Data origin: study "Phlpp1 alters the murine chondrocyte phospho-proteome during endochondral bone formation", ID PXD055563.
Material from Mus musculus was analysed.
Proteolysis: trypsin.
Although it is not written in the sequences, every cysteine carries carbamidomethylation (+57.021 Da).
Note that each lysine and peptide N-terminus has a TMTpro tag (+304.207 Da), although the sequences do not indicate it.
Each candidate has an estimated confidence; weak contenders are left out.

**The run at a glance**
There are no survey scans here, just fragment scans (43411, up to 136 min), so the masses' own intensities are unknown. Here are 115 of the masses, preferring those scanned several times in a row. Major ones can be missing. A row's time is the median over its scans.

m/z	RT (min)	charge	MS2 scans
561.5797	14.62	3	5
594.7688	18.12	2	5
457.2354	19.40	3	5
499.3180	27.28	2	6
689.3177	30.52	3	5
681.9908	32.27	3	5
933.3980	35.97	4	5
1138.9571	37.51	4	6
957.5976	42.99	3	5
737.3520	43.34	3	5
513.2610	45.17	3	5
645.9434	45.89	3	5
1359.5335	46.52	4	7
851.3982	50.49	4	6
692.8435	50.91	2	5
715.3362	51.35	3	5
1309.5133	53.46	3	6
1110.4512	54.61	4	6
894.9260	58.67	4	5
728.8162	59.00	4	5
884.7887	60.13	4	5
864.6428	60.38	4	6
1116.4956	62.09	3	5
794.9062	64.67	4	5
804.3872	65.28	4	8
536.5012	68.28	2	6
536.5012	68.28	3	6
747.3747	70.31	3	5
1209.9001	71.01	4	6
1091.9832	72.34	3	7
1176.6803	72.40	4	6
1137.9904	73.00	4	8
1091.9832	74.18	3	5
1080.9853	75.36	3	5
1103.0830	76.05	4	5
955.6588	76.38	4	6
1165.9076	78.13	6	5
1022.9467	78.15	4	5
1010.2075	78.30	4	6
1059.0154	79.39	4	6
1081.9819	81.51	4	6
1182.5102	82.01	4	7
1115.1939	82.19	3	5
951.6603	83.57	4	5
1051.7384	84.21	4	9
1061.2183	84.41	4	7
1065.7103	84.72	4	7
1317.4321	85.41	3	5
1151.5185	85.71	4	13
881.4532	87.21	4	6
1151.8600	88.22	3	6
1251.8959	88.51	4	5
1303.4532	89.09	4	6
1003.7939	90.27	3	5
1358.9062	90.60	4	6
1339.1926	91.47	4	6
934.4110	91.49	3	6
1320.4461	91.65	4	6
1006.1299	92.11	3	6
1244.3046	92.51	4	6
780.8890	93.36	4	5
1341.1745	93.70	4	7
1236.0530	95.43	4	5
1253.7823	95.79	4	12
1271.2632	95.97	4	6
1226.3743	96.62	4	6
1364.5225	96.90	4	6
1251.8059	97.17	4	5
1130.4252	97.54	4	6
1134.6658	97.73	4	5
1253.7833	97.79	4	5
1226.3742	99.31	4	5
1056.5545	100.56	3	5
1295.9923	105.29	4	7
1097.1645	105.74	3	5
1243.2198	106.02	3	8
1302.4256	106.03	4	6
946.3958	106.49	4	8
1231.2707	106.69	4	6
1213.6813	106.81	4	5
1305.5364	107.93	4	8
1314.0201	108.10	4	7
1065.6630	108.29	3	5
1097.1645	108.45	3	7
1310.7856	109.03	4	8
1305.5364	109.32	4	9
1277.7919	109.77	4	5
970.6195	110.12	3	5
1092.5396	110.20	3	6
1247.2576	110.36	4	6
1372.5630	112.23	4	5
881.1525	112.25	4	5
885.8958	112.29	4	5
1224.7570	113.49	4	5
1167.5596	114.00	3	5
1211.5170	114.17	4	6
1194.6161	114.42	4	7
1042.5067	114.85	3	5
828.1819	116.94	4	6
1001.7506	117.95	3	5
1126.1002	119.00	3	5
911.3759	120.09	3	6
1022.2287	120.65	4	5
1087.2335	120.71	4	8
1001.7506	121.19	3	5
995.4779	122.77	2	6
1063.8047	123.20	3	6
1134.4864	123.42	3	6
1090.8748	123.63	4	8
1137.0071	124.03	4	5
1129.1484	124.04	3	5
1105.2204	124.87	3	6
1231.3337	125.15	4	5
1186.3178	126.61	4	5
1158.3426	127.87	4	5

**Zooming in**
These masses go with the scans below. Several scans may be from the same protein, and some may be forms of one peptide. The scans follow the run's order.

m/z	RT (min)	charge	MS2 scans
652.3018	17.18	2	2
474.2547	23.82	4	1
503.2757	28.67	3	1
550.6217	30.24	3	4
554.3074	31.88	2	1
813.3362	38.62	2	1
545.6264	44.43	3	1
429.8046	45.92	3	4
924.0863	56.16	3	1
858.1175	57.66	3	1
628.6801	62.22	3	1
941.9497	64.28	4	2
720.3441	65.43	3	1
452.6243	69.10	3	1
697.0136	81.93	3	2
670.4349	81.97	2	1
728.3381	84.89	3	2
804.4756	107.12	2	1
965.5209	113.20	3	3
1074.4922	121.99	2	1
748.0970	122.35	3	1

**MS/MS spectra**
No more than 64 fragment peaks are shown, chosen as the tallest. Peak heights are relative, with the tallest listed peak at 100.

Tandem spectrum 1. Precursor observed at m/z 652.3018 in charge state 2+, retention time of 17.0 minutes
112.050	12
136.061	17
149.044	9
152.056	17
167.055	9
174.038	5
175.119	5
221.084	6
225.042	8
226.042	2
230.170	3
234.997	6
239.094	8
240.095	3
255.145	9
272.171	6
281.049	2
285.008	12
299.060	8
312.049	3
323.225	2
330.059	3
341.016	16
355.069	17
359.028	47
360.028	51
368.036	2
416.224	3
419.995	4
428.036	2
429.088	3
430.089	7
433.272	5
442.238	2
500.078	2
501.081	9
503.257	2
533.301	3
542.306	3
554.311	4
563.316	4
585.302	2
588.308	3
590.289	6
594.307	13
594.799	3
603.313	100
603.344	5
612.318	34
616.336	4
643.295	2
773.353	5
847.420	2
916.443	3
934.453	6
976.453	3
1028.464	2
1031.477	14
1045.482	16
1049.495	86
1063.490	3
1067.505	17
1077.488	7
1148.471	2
What each peak is:
175.119 → y1
255.145 → y2-NH3
272.171 → y2
416.224 → y4
433.272 → b1
503.257 → y5
590.289 → y6
603.313 → prec-H3PO4 2+
616.336 → b3-H3PO4
643.295 → prec-H2O 2+
773.353 → y8-H3PO4
847.420 → b6-H3PO4
934.453 → b7-H3PO4
ID: QNS[+79.9663]SSGSPR
Reliability: 98%

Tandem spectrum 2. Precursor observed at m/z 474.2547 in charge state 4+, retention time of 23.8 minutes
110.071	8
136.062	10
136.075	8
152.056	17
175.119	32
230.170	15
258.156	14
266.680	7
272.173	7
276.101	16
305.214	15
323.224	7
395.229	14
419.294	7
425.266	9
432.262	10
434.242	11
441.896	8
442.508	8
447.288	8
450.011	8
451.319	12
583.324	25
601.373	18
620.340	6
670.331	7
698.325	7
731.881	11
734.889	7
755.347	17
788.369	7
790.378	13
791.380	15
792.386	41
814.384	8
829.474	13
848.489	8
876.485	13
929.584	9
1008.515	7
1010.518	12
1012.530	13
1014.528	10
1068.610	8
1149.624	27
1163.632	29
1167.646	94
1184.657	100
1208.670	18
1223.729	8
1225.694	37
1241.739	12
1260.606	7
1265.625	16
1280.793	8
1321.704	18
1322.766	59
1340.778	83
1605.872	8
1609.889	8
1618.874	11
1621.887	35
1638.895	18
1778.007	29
What each peak is: no assignments
ID: none found

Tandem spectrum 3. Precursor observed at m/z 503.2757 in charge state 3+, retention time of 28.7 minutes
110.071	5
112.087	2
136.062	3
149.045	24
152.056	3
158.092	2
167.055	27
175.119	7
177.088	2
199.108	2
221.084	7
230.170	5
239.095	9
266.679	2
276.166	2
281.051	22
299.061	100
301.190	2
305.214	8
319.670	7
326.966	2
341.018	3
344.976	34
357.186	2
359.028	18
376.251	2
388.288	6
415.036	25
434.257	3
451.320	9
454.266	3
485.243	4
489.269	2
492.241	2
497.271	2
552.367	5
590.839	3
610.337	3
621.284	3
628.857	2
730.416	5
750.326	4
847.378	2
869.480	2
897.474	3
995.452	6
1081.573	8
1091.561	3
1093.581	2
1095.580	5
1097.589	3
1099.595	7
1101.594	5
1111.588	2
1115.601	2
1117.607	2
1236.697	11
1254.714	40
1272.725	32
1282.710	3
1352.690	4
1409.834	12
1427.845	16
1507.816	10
What each peak is:
112.087 → R-NH3 immonium
266.679 → b2 2+
301.190 → b3-H3PO4 2+
305.214 → tag ion
376.251 → b1
451.320 → y1
497.271 → prec-H2O 3+
552.367 → y2
730.416 → b4-H3PO4
1507.816 → prec
ID: ARS[+79.9663]EQTK
Reliability: 90%

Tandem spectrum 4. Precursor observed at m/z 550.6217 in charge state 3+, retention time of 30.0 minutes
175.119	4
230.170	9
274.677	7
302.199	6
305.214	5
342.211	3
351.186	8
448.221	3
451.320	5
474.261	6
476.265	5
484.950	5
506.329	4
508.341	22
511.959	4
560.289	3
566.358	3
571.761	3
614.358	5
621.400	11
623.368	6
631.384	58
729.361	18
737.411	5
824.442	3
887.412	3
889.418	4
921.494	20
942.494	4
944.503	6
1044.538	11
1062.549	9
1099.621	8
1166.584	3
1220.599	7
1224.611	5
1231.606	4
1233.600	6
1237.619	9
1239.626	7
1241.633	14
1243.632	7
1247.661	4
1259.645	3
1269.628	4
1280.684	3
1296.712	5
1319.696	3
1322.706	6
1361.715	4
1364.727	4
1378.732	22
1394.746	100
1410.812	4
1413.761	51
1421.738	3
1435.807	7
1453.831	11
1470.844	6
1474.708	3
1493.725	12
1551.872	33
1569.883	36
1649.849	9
What each peak is:
274.677 → b2 2+
305.214 → tag ion
448.221 → b5-H2O 2+
451.320 → y1
508.341 → y2
571.761 → b7 2+
623.368 → y3
631.384 → b3-H3PO4
729.361 → b3
737.411 → y4
824.442 → y5
921.494 → y6
1044.538 → b7-H3PO4
1649.849 → prec
ID: SRT[+79.9663]PSNDGK
Reliability: 95%

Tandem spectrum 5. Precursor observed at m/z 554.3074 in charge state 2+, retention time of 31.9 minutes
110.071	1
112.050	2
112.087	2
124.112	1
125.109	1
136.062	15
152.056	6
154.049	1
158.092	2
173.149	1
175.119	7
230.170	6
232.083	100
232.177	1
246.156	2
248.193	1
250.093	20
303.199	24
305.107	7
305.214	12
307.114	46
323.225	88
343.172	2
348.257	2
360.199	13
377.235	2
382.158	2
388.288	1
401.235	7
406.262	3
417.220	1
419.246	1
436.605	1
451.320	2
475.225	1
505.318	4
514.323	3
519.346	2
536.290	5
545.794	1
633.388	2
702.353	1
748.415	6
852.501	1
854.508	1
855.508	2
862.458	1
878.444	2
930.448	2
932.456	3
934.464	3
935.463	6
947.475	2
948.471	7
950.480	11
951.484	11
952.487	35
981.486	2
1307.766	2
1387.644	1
What each peak is:
112.087 → R-NH3 immonium
158.092 → y1-NH3
175.119 → y1
246.156 → y2
305.214 → tag ion
343.172 → y3-NH3
360.199 → y3
406.262 → b1
475.225 → y4
519.346 → b2
545.794 → prec-NH3 2+
633.388 → b3
702.353 → y6
748.415 → b4
862.458 → b5
ID: TLNDNAR
Reliability: 85%

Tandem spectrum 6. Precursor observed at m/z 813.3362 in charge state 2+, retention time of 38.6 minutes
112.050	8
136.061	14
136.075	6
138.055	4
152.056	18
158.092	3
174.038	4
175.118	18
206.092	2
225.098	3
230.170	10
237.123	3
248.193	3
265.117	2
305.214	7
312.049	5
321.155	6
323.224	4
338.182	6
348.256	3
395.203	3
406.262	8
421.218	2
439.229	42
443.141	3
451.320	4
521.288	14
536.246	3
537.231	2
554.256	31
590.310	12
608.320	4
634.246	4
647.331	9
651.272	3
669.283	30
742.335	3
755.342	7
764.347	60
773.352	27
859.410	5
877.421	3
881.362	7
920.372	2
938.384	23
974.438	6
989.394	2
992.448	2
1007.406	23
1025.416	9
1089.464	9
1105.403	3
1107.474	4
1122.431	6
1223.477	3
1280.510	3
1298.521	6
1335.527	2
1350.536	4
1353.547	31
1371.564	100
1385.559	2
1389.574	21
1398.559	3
What each peak is:
136.075 → Y immonium
158.092 → y1-NH3
175.118 → y1
237.123 → internal-TY-CO
265.117 → internal-TY
305.214 → tag ion
321.155 → y2-NH3
338.182 → y2
406.262 → b1
421.218 → y3-H2O
439.229 → y3
443.141 → internal-PDDD
521.288 → b2
536.246 → y4-H2O
537.231 → y4-NH3
554.256 → y4
590.310 → b3-H3PO4
647.331 → b4-H3PO4
651.272 → y5-H2O
669.283 → y5
764.347 → prec-H3PO4 2+
859.410 → b6-H3PO4
881.362 → y7
920.372 → y8-H2O
938.384 → y8
974.438 → b7-H3PO4
1007.406 → y9-H3PO4
1089.464 → b8-H3PO4
1122.431 → y10-H3PO4
ID: TDS[+79.9663]GPDDDTYR
Reliability: 99%

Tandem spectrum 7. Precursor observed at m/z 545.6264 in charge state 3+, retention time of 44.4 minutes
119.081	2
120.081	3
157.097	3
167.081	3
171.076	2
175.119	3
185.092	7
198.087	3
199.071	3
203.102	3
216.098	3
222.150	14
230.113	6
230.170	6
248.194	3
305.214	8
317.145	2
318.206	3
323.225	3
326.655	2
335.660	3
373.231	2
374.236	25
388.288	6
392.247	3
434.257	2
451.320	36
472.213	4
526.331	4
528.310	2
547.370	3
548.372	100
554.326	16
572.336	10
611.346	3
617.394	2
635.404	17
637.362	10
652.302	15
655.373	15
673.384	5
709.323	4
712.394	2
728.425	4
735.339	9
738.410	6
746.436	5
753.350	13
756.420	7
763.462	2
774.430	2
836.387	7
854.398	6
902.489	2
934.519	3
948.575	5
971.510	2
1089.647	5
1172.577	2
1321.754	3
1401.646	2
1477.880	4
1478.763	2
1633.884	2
What each peak is:
157.097 → internal-SP-CO
167.081 → internal-SP-H2O
185.092 → internal-SP
198.087 → internal-QS-H2O
203.102 → internal-TT
216.098 → internal-QS
230.113 → internal-TQ
305.214 → tag ion
317.145 → internal-TQS
318.206 → y3 2+
373.231 → y4-H2O 2+
451.320 → y1
472.213 → b1
548.372 → y2
572.336 → b3-H3PO4
617.394 → y3-H2O
635.404 → y3
652.302 → b3-H2O
673.384 → b4-H3PO4
746.436 → y4-NH3
753.350 → b4-H2O
763.462 → y4
774.430 → b5-H3PO4
854.398 → b5-H2O
902.489 → b6-H3PO4
ID: S[+79.9663]PTTTQSPK
Reliability: 99%

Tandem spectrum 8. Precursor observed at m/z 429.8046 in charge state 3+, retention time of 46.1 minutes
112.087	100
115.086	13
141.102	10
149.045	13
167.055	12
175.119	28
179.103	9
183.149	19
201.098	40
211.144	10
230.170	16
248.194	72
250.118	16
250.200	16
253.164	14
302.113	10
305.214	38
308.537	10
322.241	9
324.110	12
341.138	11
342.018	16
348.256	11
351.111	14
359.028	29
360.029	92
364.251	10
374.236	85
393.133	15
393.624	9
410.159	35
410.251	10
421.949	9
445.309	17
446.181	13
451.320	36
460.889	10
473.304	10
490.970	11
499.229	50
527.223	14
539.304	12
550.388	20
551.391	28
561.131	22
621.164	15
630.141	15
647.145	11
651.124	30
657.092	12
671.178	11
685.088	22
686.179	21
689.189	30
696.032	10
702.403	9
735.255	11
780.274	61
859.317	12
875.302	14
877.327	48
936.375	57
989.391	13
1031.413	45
What each peak is: no assignments
ID: no peptide assigned

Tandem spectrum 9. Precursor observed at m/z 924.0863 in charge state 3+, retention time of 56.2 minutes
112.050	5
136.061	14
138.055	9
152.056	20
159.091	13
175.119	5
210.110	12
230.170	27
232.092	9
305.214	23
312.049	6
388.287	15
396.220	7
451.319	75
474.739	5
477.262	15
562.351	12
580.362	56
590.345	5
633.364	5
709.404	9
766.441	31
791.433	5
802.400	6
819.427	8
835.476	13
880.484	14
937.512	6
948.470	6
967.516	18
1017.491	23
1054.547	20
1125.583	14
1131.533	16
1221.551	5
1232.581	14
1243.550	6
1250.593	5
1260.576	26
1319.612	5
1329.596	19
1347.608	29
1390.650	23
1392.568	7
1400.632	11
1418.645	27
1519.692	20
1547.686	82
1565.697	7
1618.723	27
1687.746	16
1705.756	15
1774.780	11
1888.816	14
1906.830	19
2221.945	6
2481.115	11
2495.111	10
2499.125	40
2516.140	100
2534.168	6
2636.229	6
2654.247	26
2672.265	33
What each peak is:
159.091 → W immonium
305.214 → tag ion
451.319 → y1
474.739 → b6 2+
477.262 → b2
562.351 → y2-H2O
580.362 → y2
633.364 → b3
766.441 → y3
791.433 → a5
802.400 → b5-NH3
819.427 → b5
880.484 → y4
948.470 → b6
967.516 → y5
1017.491 → b7-H3PO4
1054.547 → y6
1125.583 → y7
1131.533 → b8-H3PO4
1260.576 → b9-H3PO4
1347.608 → b10-H3PO4
1418.645 → b11-H3PO4
1547.686 → b12-H3PO4
1618.723 → b13-H3PO4
1705.756 → b14-H3PO4
1906.830 → b16-H3PO4
2221.945 → b18-H3PO4
ID: GDRGEES[+79.9663]NESAEASSNWEK
Reliability: 90%
Alternatives: GDRGEESNES[+79.9663]AEASSNWEK [10%]

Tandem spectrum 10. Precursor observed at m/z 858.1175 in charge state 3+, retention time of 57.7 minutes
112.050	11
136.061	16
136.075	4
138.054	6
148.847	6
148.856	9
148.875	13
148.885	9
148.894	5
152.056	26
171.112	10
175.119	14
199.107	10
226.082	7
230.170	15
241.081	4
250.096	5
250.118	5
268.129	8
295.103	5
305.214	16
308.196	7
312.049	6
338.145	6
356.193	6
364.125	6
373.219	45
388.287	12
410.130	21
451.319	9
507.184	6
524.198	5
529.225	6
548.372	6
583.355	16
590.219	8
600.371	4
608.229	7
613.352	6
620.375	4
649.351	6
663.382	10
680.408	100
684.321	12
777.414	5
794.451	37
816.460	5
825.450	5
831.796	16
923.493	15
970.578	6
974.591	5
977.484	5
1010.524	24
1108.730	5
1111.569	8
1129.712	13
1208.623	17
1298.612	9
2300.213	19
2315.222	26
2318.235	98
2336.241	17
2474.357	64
What each peak is:
175.119 → y1
305.214 → tag ion
308.196 → internal-PPL
356.193 → y3-NH3
373.219 → y3
529.225 → internal-PTSEN
583.355 → y5
663.382 → y6-NH3
680.408 → y6
794.451 → y7
923.493 → y8
1010.524 → y9
1111.569 → y10
1208.623 → y11
ID: VEMPRQNSDPTSENPPLPTR isolated at M+3
Reliability: 85%

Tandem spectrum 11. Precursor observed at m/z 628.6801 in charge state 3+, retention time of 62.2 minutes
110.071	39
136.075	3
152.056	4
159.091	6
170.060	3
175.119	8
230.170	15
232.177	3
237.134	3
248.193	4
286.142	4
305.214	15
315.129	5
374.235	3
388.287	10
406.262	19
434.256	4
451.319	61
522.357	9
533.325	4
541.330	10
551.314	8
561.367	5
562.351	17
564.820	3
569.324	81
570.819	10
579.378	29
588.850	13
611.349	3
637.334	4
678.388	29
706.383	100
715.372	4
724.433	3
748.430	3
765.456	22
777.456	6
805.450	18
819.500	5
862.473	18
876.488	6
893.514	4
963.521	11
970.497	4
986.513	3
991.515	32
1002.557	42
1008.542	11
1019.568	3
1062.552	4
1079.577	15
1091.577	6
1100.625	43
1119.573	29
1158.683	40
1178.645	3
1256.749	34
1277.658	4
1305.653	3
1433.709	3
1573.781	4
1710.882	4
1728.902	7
What each peak is:
110.071 → H immonium
136.075 → Y immonium
159.091 → W immonium
237.134 → internal-HV
305.214 → tag ion
315.129 → internal-GEQ
406.262 → b1
451.319 → y1
541.330 → a2
551.314 → b2-H2O
561.367 → y2-H2O
562.351 → y2-NH3
569.324 → b2
579.378 → y2
678.388 → a3
706.383 → b3
748.430 → y3-NH3
765.456 → y3
777.456 → a4
805.450 → b4
862.473 → b5
876.488 → y4-NH3
893.514 → y4
963.521 → a6
991.515 → b6
1062.552 → y6-NH3
1079.577 → y6
1091.577 → a7
1119.573 → b7
1178.645 → y7
1277.658 → a8
1305.653 → b8
1433.709 → b9
ID: TYHVGEQWQK
Reliability: 99%

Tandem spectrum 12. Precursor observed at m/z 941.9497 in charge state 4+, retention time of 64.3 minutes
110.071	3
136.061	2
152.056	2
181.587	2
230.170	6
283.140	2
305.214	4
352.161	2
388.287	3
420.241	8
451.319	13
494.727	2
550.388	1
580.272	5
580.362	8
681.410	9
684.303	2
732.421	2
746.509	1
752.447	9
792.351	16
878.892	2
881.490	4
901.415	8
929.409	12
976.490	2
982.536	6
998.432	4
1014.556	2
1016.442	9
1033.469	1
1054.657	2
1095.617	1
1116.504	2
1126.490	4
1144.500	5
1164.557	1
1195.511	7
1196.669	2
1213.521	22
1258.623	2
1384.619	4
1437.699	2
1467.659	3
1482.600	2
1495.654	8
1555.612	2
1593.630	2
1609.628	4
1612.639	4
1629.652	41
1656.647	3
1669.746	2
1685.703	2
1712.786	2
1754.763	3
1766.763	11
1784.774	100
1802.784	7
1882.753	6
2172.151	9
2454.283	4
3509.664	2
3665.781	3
What each peak is:
110.071 → H immonium
283.140 → internal-PGQ
305.214 → tag ion
420.241 → b1
451.319 → y1
580.272 → b2
580.362 → y2
681.410 → y3
684.303 → b10-H3PO4 2+
732.421 → internal-PSKD
752.447 → y4
792.351 → b4
881.490 → y5
901.415 → a5
929.409 → b5
976.490 → internal-PSKDED
982.536 → y6
998.432 → b6-H2O
1016.442 → b6
1095.617 → y7
1116.504 → a7
1126.490 → b7-H2O
1144.500 → b7
1196.669 → y8
1213.521 → b8-H3PO4
1495.654 → b11-H3PO4
1593.630 → b11
2172.151 → y14
2454.283 → y17
ID: DCPDHSQS[+79.9663]PGQPSKDEDTLTEATEK
Reliability: 99%

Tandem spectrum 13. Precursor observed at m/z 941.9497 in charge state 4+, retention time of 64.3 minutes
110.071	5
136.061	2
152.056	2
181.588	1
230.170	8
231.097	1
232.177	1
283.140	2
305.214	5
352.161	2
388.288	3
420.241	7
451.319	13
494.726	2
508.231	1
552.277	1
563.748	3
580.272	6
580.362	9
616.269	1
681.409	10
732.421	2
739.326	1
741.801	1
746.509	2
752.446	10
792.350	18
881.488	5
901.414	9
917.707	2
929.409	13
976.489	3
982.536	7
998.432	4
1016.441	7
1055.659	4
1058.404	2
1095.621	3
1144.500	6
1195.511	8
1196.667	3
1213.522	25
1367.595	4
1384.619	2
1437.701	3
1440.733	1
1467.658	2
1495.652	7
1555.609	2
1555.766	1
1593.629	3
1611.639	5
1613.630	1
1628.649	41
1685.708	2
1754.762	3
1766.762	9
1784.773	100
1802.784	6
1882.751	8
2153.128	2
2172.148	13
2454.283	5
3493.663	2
Same precursor as scan 12 and at about the same time. The peaks in common include scan 12's y3, y4, y5, y6, y7, y8, y14 and y17.
What each peak is:
110.071 → H immonium
231.097 → internal-TE
283.140 → internal-PGQ
305.214 → tag ion
420.241 → b1
451.319 → y1
552.277 → a2
563.748 → b7-H2O 2+
580.272 → b2
580.362 → y2
681.409 → y3
732.421 → internal-PSKD
752.446 → y4
792.350 → b4
881.488 → y5
901.414 → a5
929.409 → b5
976.489 → internal-PSKDED
982.536 → y6
998.432 → b6-H2O
1016.441 → b6
1095.621 → y7
1144.500 → b7
1196.667 → y8
1213.522 → b8-H3PO4
1367.595 → b10-H3PO4
1440.733 → y10
1495.652 → b11-H3PO4
1555.766 → y11
1593.629 → b11
2172.148 → y14
2454.283 → y17
ID: DCPDHSQS[+79.9663]PGQPSKDEDTLTEATEK
Reliability: 99%

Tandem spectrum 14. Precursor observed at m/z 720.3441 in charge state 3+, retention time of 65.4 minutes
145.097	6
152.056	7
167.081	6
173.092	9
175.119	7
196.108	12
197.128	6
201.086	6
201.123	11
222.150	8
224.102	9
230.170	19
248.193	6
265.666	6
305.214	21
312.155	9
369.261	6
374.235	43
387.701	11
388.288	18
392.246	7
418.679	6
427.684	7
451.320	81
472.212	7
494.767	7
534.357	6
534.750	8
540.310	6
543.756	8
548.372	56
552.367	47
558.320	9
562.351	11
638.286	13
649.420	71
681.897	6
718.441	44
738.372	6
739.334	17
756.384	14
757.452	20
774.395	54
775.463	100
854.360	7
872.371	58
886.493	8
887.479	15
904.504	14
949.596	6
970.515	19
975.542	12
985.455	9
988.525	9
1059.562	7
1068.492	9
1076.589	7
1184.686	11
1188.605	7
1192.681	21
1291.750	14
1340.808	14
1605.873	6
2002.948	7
What each peak is:
145.097 → internal-TA-CO
173.092 → internal-TA
201.086 → internal-AE
305.214 → tag ion
451.320 → y1
472.212 → b1
534.357 → y2-H2O
552.367 → y2
558.320 → b3-H3PO4
638.286 → b3-H2O
649.420 → y3
718.441 → y4-H3PO4
739.334 → b4-H2O
774.395 → b5-H3PO4
775.463 → y5-H3PO4
854.360 → b5-H2O
872.371 → b5
887.479 → b6-H3PO4
904.504 → y6-H3PO4
975.542 → y7-H3PO4
985.455 → b6
988.525 → b7-H3PO4
1059.562 → b8-H3PO4
1068.492 → b7-H2O
1076.589 → y8-H3PO4
1188.605 → b9-H3PO4
ID: S[+79.9663]PSTDITAEGS[+79.9663]PTK
Reliability: 99%

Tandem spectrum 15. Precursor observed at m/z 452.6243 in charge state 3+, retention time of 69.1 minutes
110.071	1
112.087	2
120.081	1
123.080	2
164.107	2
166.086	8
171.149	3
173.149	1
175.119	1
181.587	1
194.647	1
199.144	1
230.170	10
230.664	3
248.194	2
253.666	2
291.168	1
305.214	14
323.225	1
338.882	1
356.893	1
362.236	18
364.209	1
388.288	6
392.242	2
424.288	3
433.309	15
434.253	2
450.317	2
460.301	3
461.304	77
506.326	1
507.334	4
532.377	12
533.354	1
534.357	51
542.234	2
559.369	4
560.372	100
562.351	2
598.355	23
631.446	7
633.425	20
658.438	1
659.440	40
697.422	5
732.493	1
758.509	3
What each peak is:
171.149 → internal-VV-CO
199.144 → internal-VV
291.168 → y2-NH3 2+
305.214 → tag ion
362.236 → b1
433.309 → a2
461.304 → b2
532.377 → a3
534.357 → y2-CH4SO
560.372 → b3
598.355 → y2
631.446 → a4
633.425 → y3-CH4SO
659.440 → b4
697.422 → y3
732.493 → y4-CH4SO
758.509 → b5
ID: GVVVVM[+15.9949]K
Reliability: 99%

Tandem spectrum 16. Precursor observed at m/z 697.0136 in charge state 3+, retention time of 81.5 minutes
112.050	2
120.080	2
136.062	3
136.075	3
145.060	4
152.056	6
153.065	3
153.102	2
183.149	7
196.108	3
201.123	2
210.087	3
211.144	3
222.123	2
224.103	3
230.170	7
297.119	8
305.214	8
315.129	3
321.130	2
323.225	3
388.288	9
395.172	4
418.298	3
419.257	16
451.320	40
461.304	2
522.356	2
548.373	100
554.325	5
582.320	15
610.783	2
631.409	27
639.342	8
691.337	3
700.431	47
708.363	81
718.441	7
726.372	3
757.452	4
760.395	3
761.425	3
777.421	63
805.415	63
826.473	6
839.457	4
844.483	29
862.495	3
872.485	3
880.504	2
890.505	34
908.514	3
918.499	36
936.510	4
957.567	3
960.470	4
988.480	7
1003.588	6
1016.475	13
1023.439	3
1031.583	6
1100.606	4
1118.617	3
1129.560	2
What each peak is:
136.075 → Y immonium
145.060 → internal-SG
183.149 → internal-PL-CO
201.123 → internal-IS
211.144 → internal-PL
305.214 → tag ion
419.257 → b1
451.320 → y1
548.373 → y2
554.325 → a2
582.320 → b2
631.409 → y3-H3PO4
639.342 → b3
691.337 → prec-NH3 3+
708.363 → b4-H3PO4
718.441 → y4-H3PO4
805.415 → b5-H3PO4
862.495 → y6-H3PO4
918.499 → b6-H3PO4
960.470 → y6
988.480 → a6
1016.475 → b6
1031.583 → b7-H3PO4
1118.617 → b8-H3PO4
1129.560 → b7
ID: NYGS[+79.9663]PLISGST[+79.9663]PK
Reliability: 90%
Alternatives: NYGS[+79.9663]PLISGS[+79.9663]TPK [10%]

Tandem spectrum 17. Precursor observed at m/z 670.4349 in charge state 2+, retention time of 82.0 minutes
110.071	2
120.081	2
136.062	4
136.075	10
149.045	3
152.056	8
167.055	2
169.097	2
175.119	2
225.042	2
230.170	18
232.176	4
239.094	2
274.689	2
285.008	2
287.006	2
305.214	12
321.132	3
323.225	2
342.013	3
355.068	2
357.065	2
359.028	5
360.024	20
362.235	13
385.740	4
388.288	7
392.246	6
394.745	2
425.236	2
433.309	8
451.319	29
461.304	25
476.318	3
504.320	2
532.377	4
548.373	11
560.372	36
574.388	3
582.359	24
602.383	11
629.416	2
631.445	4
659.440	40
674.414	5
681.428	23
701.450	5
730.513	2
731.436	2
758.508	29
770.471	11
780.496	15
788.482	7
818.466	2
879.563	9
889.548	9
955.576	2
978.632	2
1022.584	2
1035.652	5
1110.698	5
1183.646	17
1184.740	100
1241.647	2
Relative to scan 15, this peptide measures about 16.00 Da lighter. Recurring here: scan 15's b1, b2, b3, b4 and b5. Shifted by that mass: that scan's y2 to 582.359, y3 to 681.428.
What each peak is:
305.214 → tag ion
362.235 → b1
433.309 → a2
451.319 → y1
461.304 → b2
532.377 → a3
560.372 → b3
582.359 → y2
631.445 → a4
659.440 → b4
681.428 → y3
730.513 → a5
758.508 → b5
780.496 → y4
879.563 → y5
889.548 → b6
978.632 → y6
ID: GVVVVMK
Reliability: 99%

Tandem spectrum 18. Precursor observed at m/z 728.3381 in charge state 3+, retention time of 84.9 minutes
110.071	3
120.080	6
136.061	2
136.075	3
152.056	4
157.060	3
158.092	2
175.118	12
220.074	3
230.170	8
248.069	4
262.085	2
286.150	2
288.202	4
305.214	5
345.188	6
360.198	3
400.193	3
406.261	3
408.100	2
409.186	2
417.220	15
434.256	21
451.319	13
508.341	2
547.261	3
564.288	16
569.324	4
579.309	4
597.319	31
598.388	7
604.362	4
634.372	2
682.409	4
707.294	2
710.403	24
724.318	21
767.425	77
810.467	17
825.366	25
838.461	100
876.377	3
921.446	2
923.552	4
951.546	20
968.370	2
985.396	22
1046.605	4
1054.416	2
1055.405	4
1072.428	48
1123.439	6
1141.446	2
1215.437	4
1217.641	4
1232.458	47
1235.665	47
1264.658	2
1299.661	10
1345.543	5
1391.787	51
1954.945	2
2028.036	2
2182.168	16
What each peak is:
120.080 → F immonium
136.075 → Y immonium
158.092 → y1-NH3
175.118 → y1
220.074 → internal-CS-CO
248.069 → internal-CS
262.085 → internal-CT
286.150 → y2-NH3
305.214 → tag ion
360.198 → y3
400.193 → y4-NH3
406.261 → a1
408.100 → internal-CSC
417.220 → y4
434.256 → b1
547.261 → y5-NH3
564.288 → y5
569.324 → a2
579.309 → b2-H2O
597.319 → b2
682.409 → a3
707.294 → y6-NH3
710.403 → b3
724.318 → y6
767.425 → b4
810.467 → a5
825.366 → y7
838.461 → b5
923.552 → a6
951.546 → b6
968.370 → y8-NH3
985.396 → y8
1054.416 → y9-H2O
1055.405 → y9-NH3
1072.428 → y9
1215.437 → y10-NH3
1232.458 → y10
1345.543 → y11
ID: EYLGAICSCTCFGGQR
Reliability: 99%

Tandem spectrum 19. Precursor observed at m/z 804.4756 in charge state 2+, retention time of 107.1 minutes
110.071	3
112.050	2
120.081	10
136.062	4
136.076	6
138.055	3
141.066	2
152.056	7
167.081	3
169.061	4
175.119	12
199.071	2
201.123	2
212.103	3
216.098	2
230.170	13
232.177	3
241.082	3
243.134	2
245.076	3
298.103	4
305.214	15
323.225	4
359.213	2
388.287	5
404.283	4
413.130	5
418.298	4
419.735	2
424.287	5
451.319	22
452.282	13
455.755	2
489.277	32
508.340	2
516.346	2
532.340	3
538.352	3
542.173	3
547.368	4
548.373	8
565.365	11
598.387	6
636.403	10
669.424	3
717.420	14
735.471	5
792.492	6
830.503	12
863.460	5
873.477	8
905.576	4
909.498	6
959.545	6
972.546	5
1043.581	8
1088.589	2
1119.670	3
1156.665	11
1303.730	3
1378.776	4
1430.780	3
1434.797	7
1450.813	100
What each peak is:
120.081 → F immonium
175.119 → y1
305.214 → tag ion
424.287 → a1
452.282 → b1
489.277 → y4
565.365 → b2
636.403 → b3
735.471 → b4
792.492 → b5
873.477 → y8
905.576 → b6
972.546 → y9
1043.581 → y10
1119.670 → b8
1156.665 → y11
ID: FLAVGLVDNTVR
Reliability: 99%

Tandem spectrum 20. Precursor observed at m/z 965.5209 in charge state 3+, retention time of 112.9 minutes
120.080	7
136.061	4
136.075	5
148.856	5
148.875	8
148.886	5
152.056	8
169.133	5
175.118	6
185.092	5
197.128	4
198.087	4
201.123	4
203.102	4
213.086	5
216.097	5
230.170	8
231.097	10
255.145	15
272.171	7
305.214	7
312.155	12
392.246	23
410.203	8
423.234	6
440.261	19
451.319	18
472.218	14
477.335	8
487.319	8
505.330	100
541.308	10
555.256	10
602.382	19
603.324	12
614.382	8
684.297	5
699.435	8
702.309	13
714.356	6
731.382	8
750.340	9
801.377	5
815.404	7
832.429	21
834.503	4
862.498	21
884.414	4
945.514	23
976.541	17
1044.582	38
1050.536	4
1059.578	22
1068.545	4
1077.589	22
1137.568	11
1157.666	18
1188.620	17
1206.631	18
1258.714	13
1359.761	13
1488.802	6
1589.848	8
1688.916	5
What each peak is:
136.075 → Y immonium
175.118 → y1
185.092 → internal-TT-H2O
198.087 → internal-NT-H2O
201.123 → internal-VT
203.102 → internal-TT
213.086 → internal-TE-H2O
216.097 → internal-NT
231.097 → internal-TE
255.145 → y2-NH3
272.171 → y2
305.214 → tag ion
392.246 → b1
423.234 → y4-NH3
440.261 → y4
472.218 → internal-PPYN
477.335 → a2
487.319 → b2-H2O
505.330 → b2
541.308 → y5
602.382 → b3
699.435 → b4
702.309 → internal-PPYNTE
714.356 → y6-NH3
731.382 → y6
815.404 → y7-NH3
832.429 → y7
834.503 → a5
862.498 → b5
945.514 → y8
976.541 → b6
1044.582 → y9
1059.578 → b7-H2O
1077.589 → b7
1157.666 → y10
1188.620 → b8-H2O
1206.631 → b8
1258.714 → y11
1359.761 → y12
1488.802 → y13
1589.848 → y14
1688.916 → y15
ID: SIPPYNTEVTETTIVITW[+3.9949]TPAPR
Reliability: 90%

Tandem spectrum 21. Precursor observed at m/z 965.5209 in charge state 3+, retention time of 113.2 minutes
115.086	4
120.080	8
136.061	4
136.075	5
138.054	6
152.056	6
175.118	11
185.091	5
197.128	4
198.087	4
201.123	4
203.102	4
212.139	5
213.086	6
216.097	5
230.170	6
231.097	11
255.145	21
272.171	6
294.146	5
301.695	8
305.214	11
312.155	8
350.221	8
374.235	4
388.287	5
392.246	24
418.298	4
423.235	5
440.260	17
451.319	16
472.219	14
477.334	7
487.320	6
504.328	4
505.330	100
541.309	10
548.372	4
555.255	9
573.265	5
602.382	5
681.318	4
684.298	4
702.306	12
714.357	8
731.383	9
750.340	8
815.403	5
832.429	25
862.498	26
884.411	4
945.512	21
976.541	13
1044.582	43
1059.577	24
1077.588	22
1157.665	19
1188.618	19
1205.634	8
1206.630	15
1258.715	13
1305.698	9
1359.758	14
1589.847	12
Same precursor as scan 20 and at about the same time. Shared peaks include that scan's y6, y7, y8, y9, y10, y11, y12 and y14.
What each peak is:
136.075 → Y immonium
175.118 → y1
185.091 → internal-TT-H2O
198.087 → internal-NT-H2O
201.123 → internal-VT
203.102 → internal-TT
213.086 → internal-TE-H2O
216.097 → internal-NT
231.097 → internal-TE
255.145 → y2-NH3
272.171 → y2
305.214 → tag ion
392.246 → b1
423.235 → y4-NH3
440.260 → y4
472.219 → internal-PPYN
477.334 → a2
487.320 → b2-H2O
505.330 → b2
541.309 → y5
573.265 → internal-PPYNT
602.382 → b3
702.306 → internal-PPYNTE
714.357 → y6-NH3
731.383 → y6
815.403 → y7-NH3
832.429 → y7
862.498 → b5
945.512 → y8
976.541 → b6
1044.582 → y9
1059.577 → b7-H2O
1077.588 → b7
1157.665 → y10
1188.618 → b8-H2O
1206.630 → b8
1258.715 → y11
1305.698 → b9
1359.758 → y12
1589.847 → y14
ID: SIPPYNTEVTETTIVITW[+3.9949]TPAPR
Reliability: 90%

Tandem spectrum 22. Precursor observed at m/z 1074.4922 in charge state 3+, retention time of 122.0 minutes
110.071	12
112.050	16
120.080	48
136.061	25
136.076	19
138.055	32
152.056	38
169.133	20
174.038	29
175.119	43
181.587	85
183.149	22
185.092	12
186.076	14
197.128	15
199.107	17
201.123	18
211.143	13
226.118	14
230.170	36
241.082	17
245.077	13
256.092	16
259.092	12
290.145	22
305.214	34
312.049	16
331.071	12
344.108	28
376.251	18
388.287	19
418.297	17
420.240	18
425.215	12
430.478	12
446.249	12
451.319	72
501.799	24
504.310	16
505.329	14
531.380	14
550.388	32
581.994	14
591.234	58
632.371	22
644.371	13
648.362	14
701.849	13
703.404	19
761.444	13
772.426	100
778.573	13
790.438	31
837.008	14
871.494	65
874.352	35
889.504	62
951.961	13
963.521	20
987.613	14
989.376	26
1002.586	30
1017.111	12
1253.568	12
What each peak is:
120.080 → F immonium
175.119 → y1
290.145 → y2
305.214 → tag ion
376.251 → b1
504.310 → b2
591.234 → y5
632.371 → b3
703.404 → b4
772.426 → b5-H2O
790.438 → b5
871.494 → b6-H2O
874.352 → y8-H3PO4
889.504 → b6
989.376 → y9-H3PO4
1002.586 → b7
ID: AQQASVLANVAQAFESDVDVS[+79.9663]DGEDDR isolated at M+1
Reliability: 90%

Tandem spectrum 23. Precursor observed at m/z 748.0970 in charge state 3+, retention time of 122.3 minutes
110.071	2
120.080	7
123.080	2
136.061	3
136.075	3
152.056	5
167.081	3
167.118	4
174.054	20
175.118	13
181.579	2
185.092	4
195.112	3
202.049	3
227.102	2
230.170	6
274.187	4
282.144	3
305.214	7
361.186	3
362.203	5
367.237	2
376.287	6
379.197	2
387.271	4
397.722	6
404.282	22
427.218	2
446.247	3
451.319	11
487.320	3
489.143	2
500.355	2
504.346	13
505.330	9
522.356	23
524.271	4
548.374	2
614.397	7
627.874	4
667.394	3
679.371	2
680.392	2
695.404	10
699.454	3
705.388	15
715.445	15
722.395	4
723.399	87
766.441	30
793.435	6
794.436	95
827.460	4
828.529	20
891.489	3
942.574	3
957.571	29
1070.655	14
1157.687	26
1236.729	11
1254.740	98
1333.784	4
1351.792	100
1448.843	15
What each peak is:
167.081 → internal-PS-H2O
167.118 → internal-PP-CO
175.118 → y1
185.092 → internal-PS
195.112 → internal-PP
274.187 → y2
282.144 → internal-PPS
305.214 → tag ion
376.287 → a1
379.197 → internal-PPPS
387.271 → y3
404.282 → b1
427.218 → internal-PSIE
487.320 → b2-H2O
500.355 → y4
505.330 → b2
524.271 → internal-PPSIE
614.397 → y5
627.874 → y11 2+
667.394 → y12-H2O 2+
695.404 → a3
705.388 → b3-H2O
715.445 → y6
723.399 → b3
766.441 → a4
794.436 → b4
828.529 → y7
891.489 → b5
957.571 → y8
1070.655 → y9
1157.687 → y10
1236.729 → y11-H2O
1254.740 → y11
1333.784 → y12-H2O
1351.792 → y12
1448.843 → y13
ID: VTW[+31.9898]APPPSIELTNLLVR
Reliability: 90%

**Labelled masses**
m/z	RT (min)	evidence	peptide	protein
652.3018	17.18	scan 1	QNS[+79.9663]SSGSPR	Med1
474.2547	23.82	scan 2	unknown	-
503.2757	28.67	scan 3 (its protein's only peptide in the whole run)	ARS[+79.9663]EQTK	Tcerg1 (rests on one peptide)
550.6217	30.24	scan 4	SRT[+79.9663]PSNDGK	Med1
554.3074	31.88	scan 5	TLNDNAR	Fn1
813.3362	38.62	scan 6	TDS[+79.9663]GPDDDTYR	Zbtb11
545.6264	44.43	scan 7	S[+79.9663]PTTTQSPK	Trip12
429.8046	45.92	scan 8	unknown	-
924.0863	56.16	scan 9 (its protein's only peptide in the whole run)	GDRGEES[+79.9663]NESAEASSNWEK (site uncertain)	Smarcad1 (rests on one peptide)
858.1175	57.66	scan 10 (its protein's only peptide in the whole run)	VEMPRQNSDPTSENPPLPTR isolated at M+3	Tnik (rests on one peptide)
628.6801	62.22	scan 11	TYHVGEQWQK	Fn1
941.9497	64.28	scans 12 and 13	DCPDHSQS[+79.9663]PGQPSKDEDTLTEATEK	Zbtb11
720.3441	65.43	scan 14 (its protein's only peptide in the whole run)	S[+79.9663]PSTDITAEGS[+79.9663]PTK	Kcnq5 (rests on one peptide)
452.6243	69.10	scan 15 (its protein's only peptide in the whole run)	GVVVVM[+15.9949]K	Rpl28 (rests on one peptide)
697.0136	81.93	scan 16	NYGS[+79.9663]PLISGST[+79.9663]PK (site uncertain)	Med1
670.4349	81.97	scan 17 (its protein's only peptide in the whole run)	GVVVVMK	Rpl28 (rests on one peptide)
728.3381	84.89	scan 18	EYLGAICSCTCFGGQR	Fn1
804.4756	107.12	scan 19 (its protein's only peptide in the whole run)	FLAVGLVDNTVR	Sf3b3 (rests on one peptide)
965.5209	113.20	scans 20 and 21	SIPPYNTEVTETTIVITW[+3.9949]TPAPR	Fn1
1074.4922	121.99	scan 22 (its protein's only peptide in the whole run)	AQQASVLANVAQAFESDVDVS[+79.9663]DGEDDR isolated at M+1	Ppfia1 (rests on one peptide)
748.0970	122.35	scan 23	VTW[+31.9898]APPPSIELTNLLVR	Fn1

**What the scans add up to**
- Scans 1, 4 and 16: 3 peptides of Mediator of RNA polymerase II transcription subunit 1 (Med1, Q925J9). These scans cover residues 669-677, 996-1004 and 1432-1444 of its 1575 residues.
- Scans 5, 11, 18, 20, 21 and 23: 5 peptides of Fibronectin (Fn1, P11276). These scans cover residues 1089-1111, 1375-1391, 1975-1981 and 2391-2416 of its 2477 residues.
- Scans 6, 12 and 13: 2 peptides of Zinc finger and BTB domain-containing protein 11 (Zbtb11, G5E8B9). These scans cover residues 466-501 of its 1050 residues.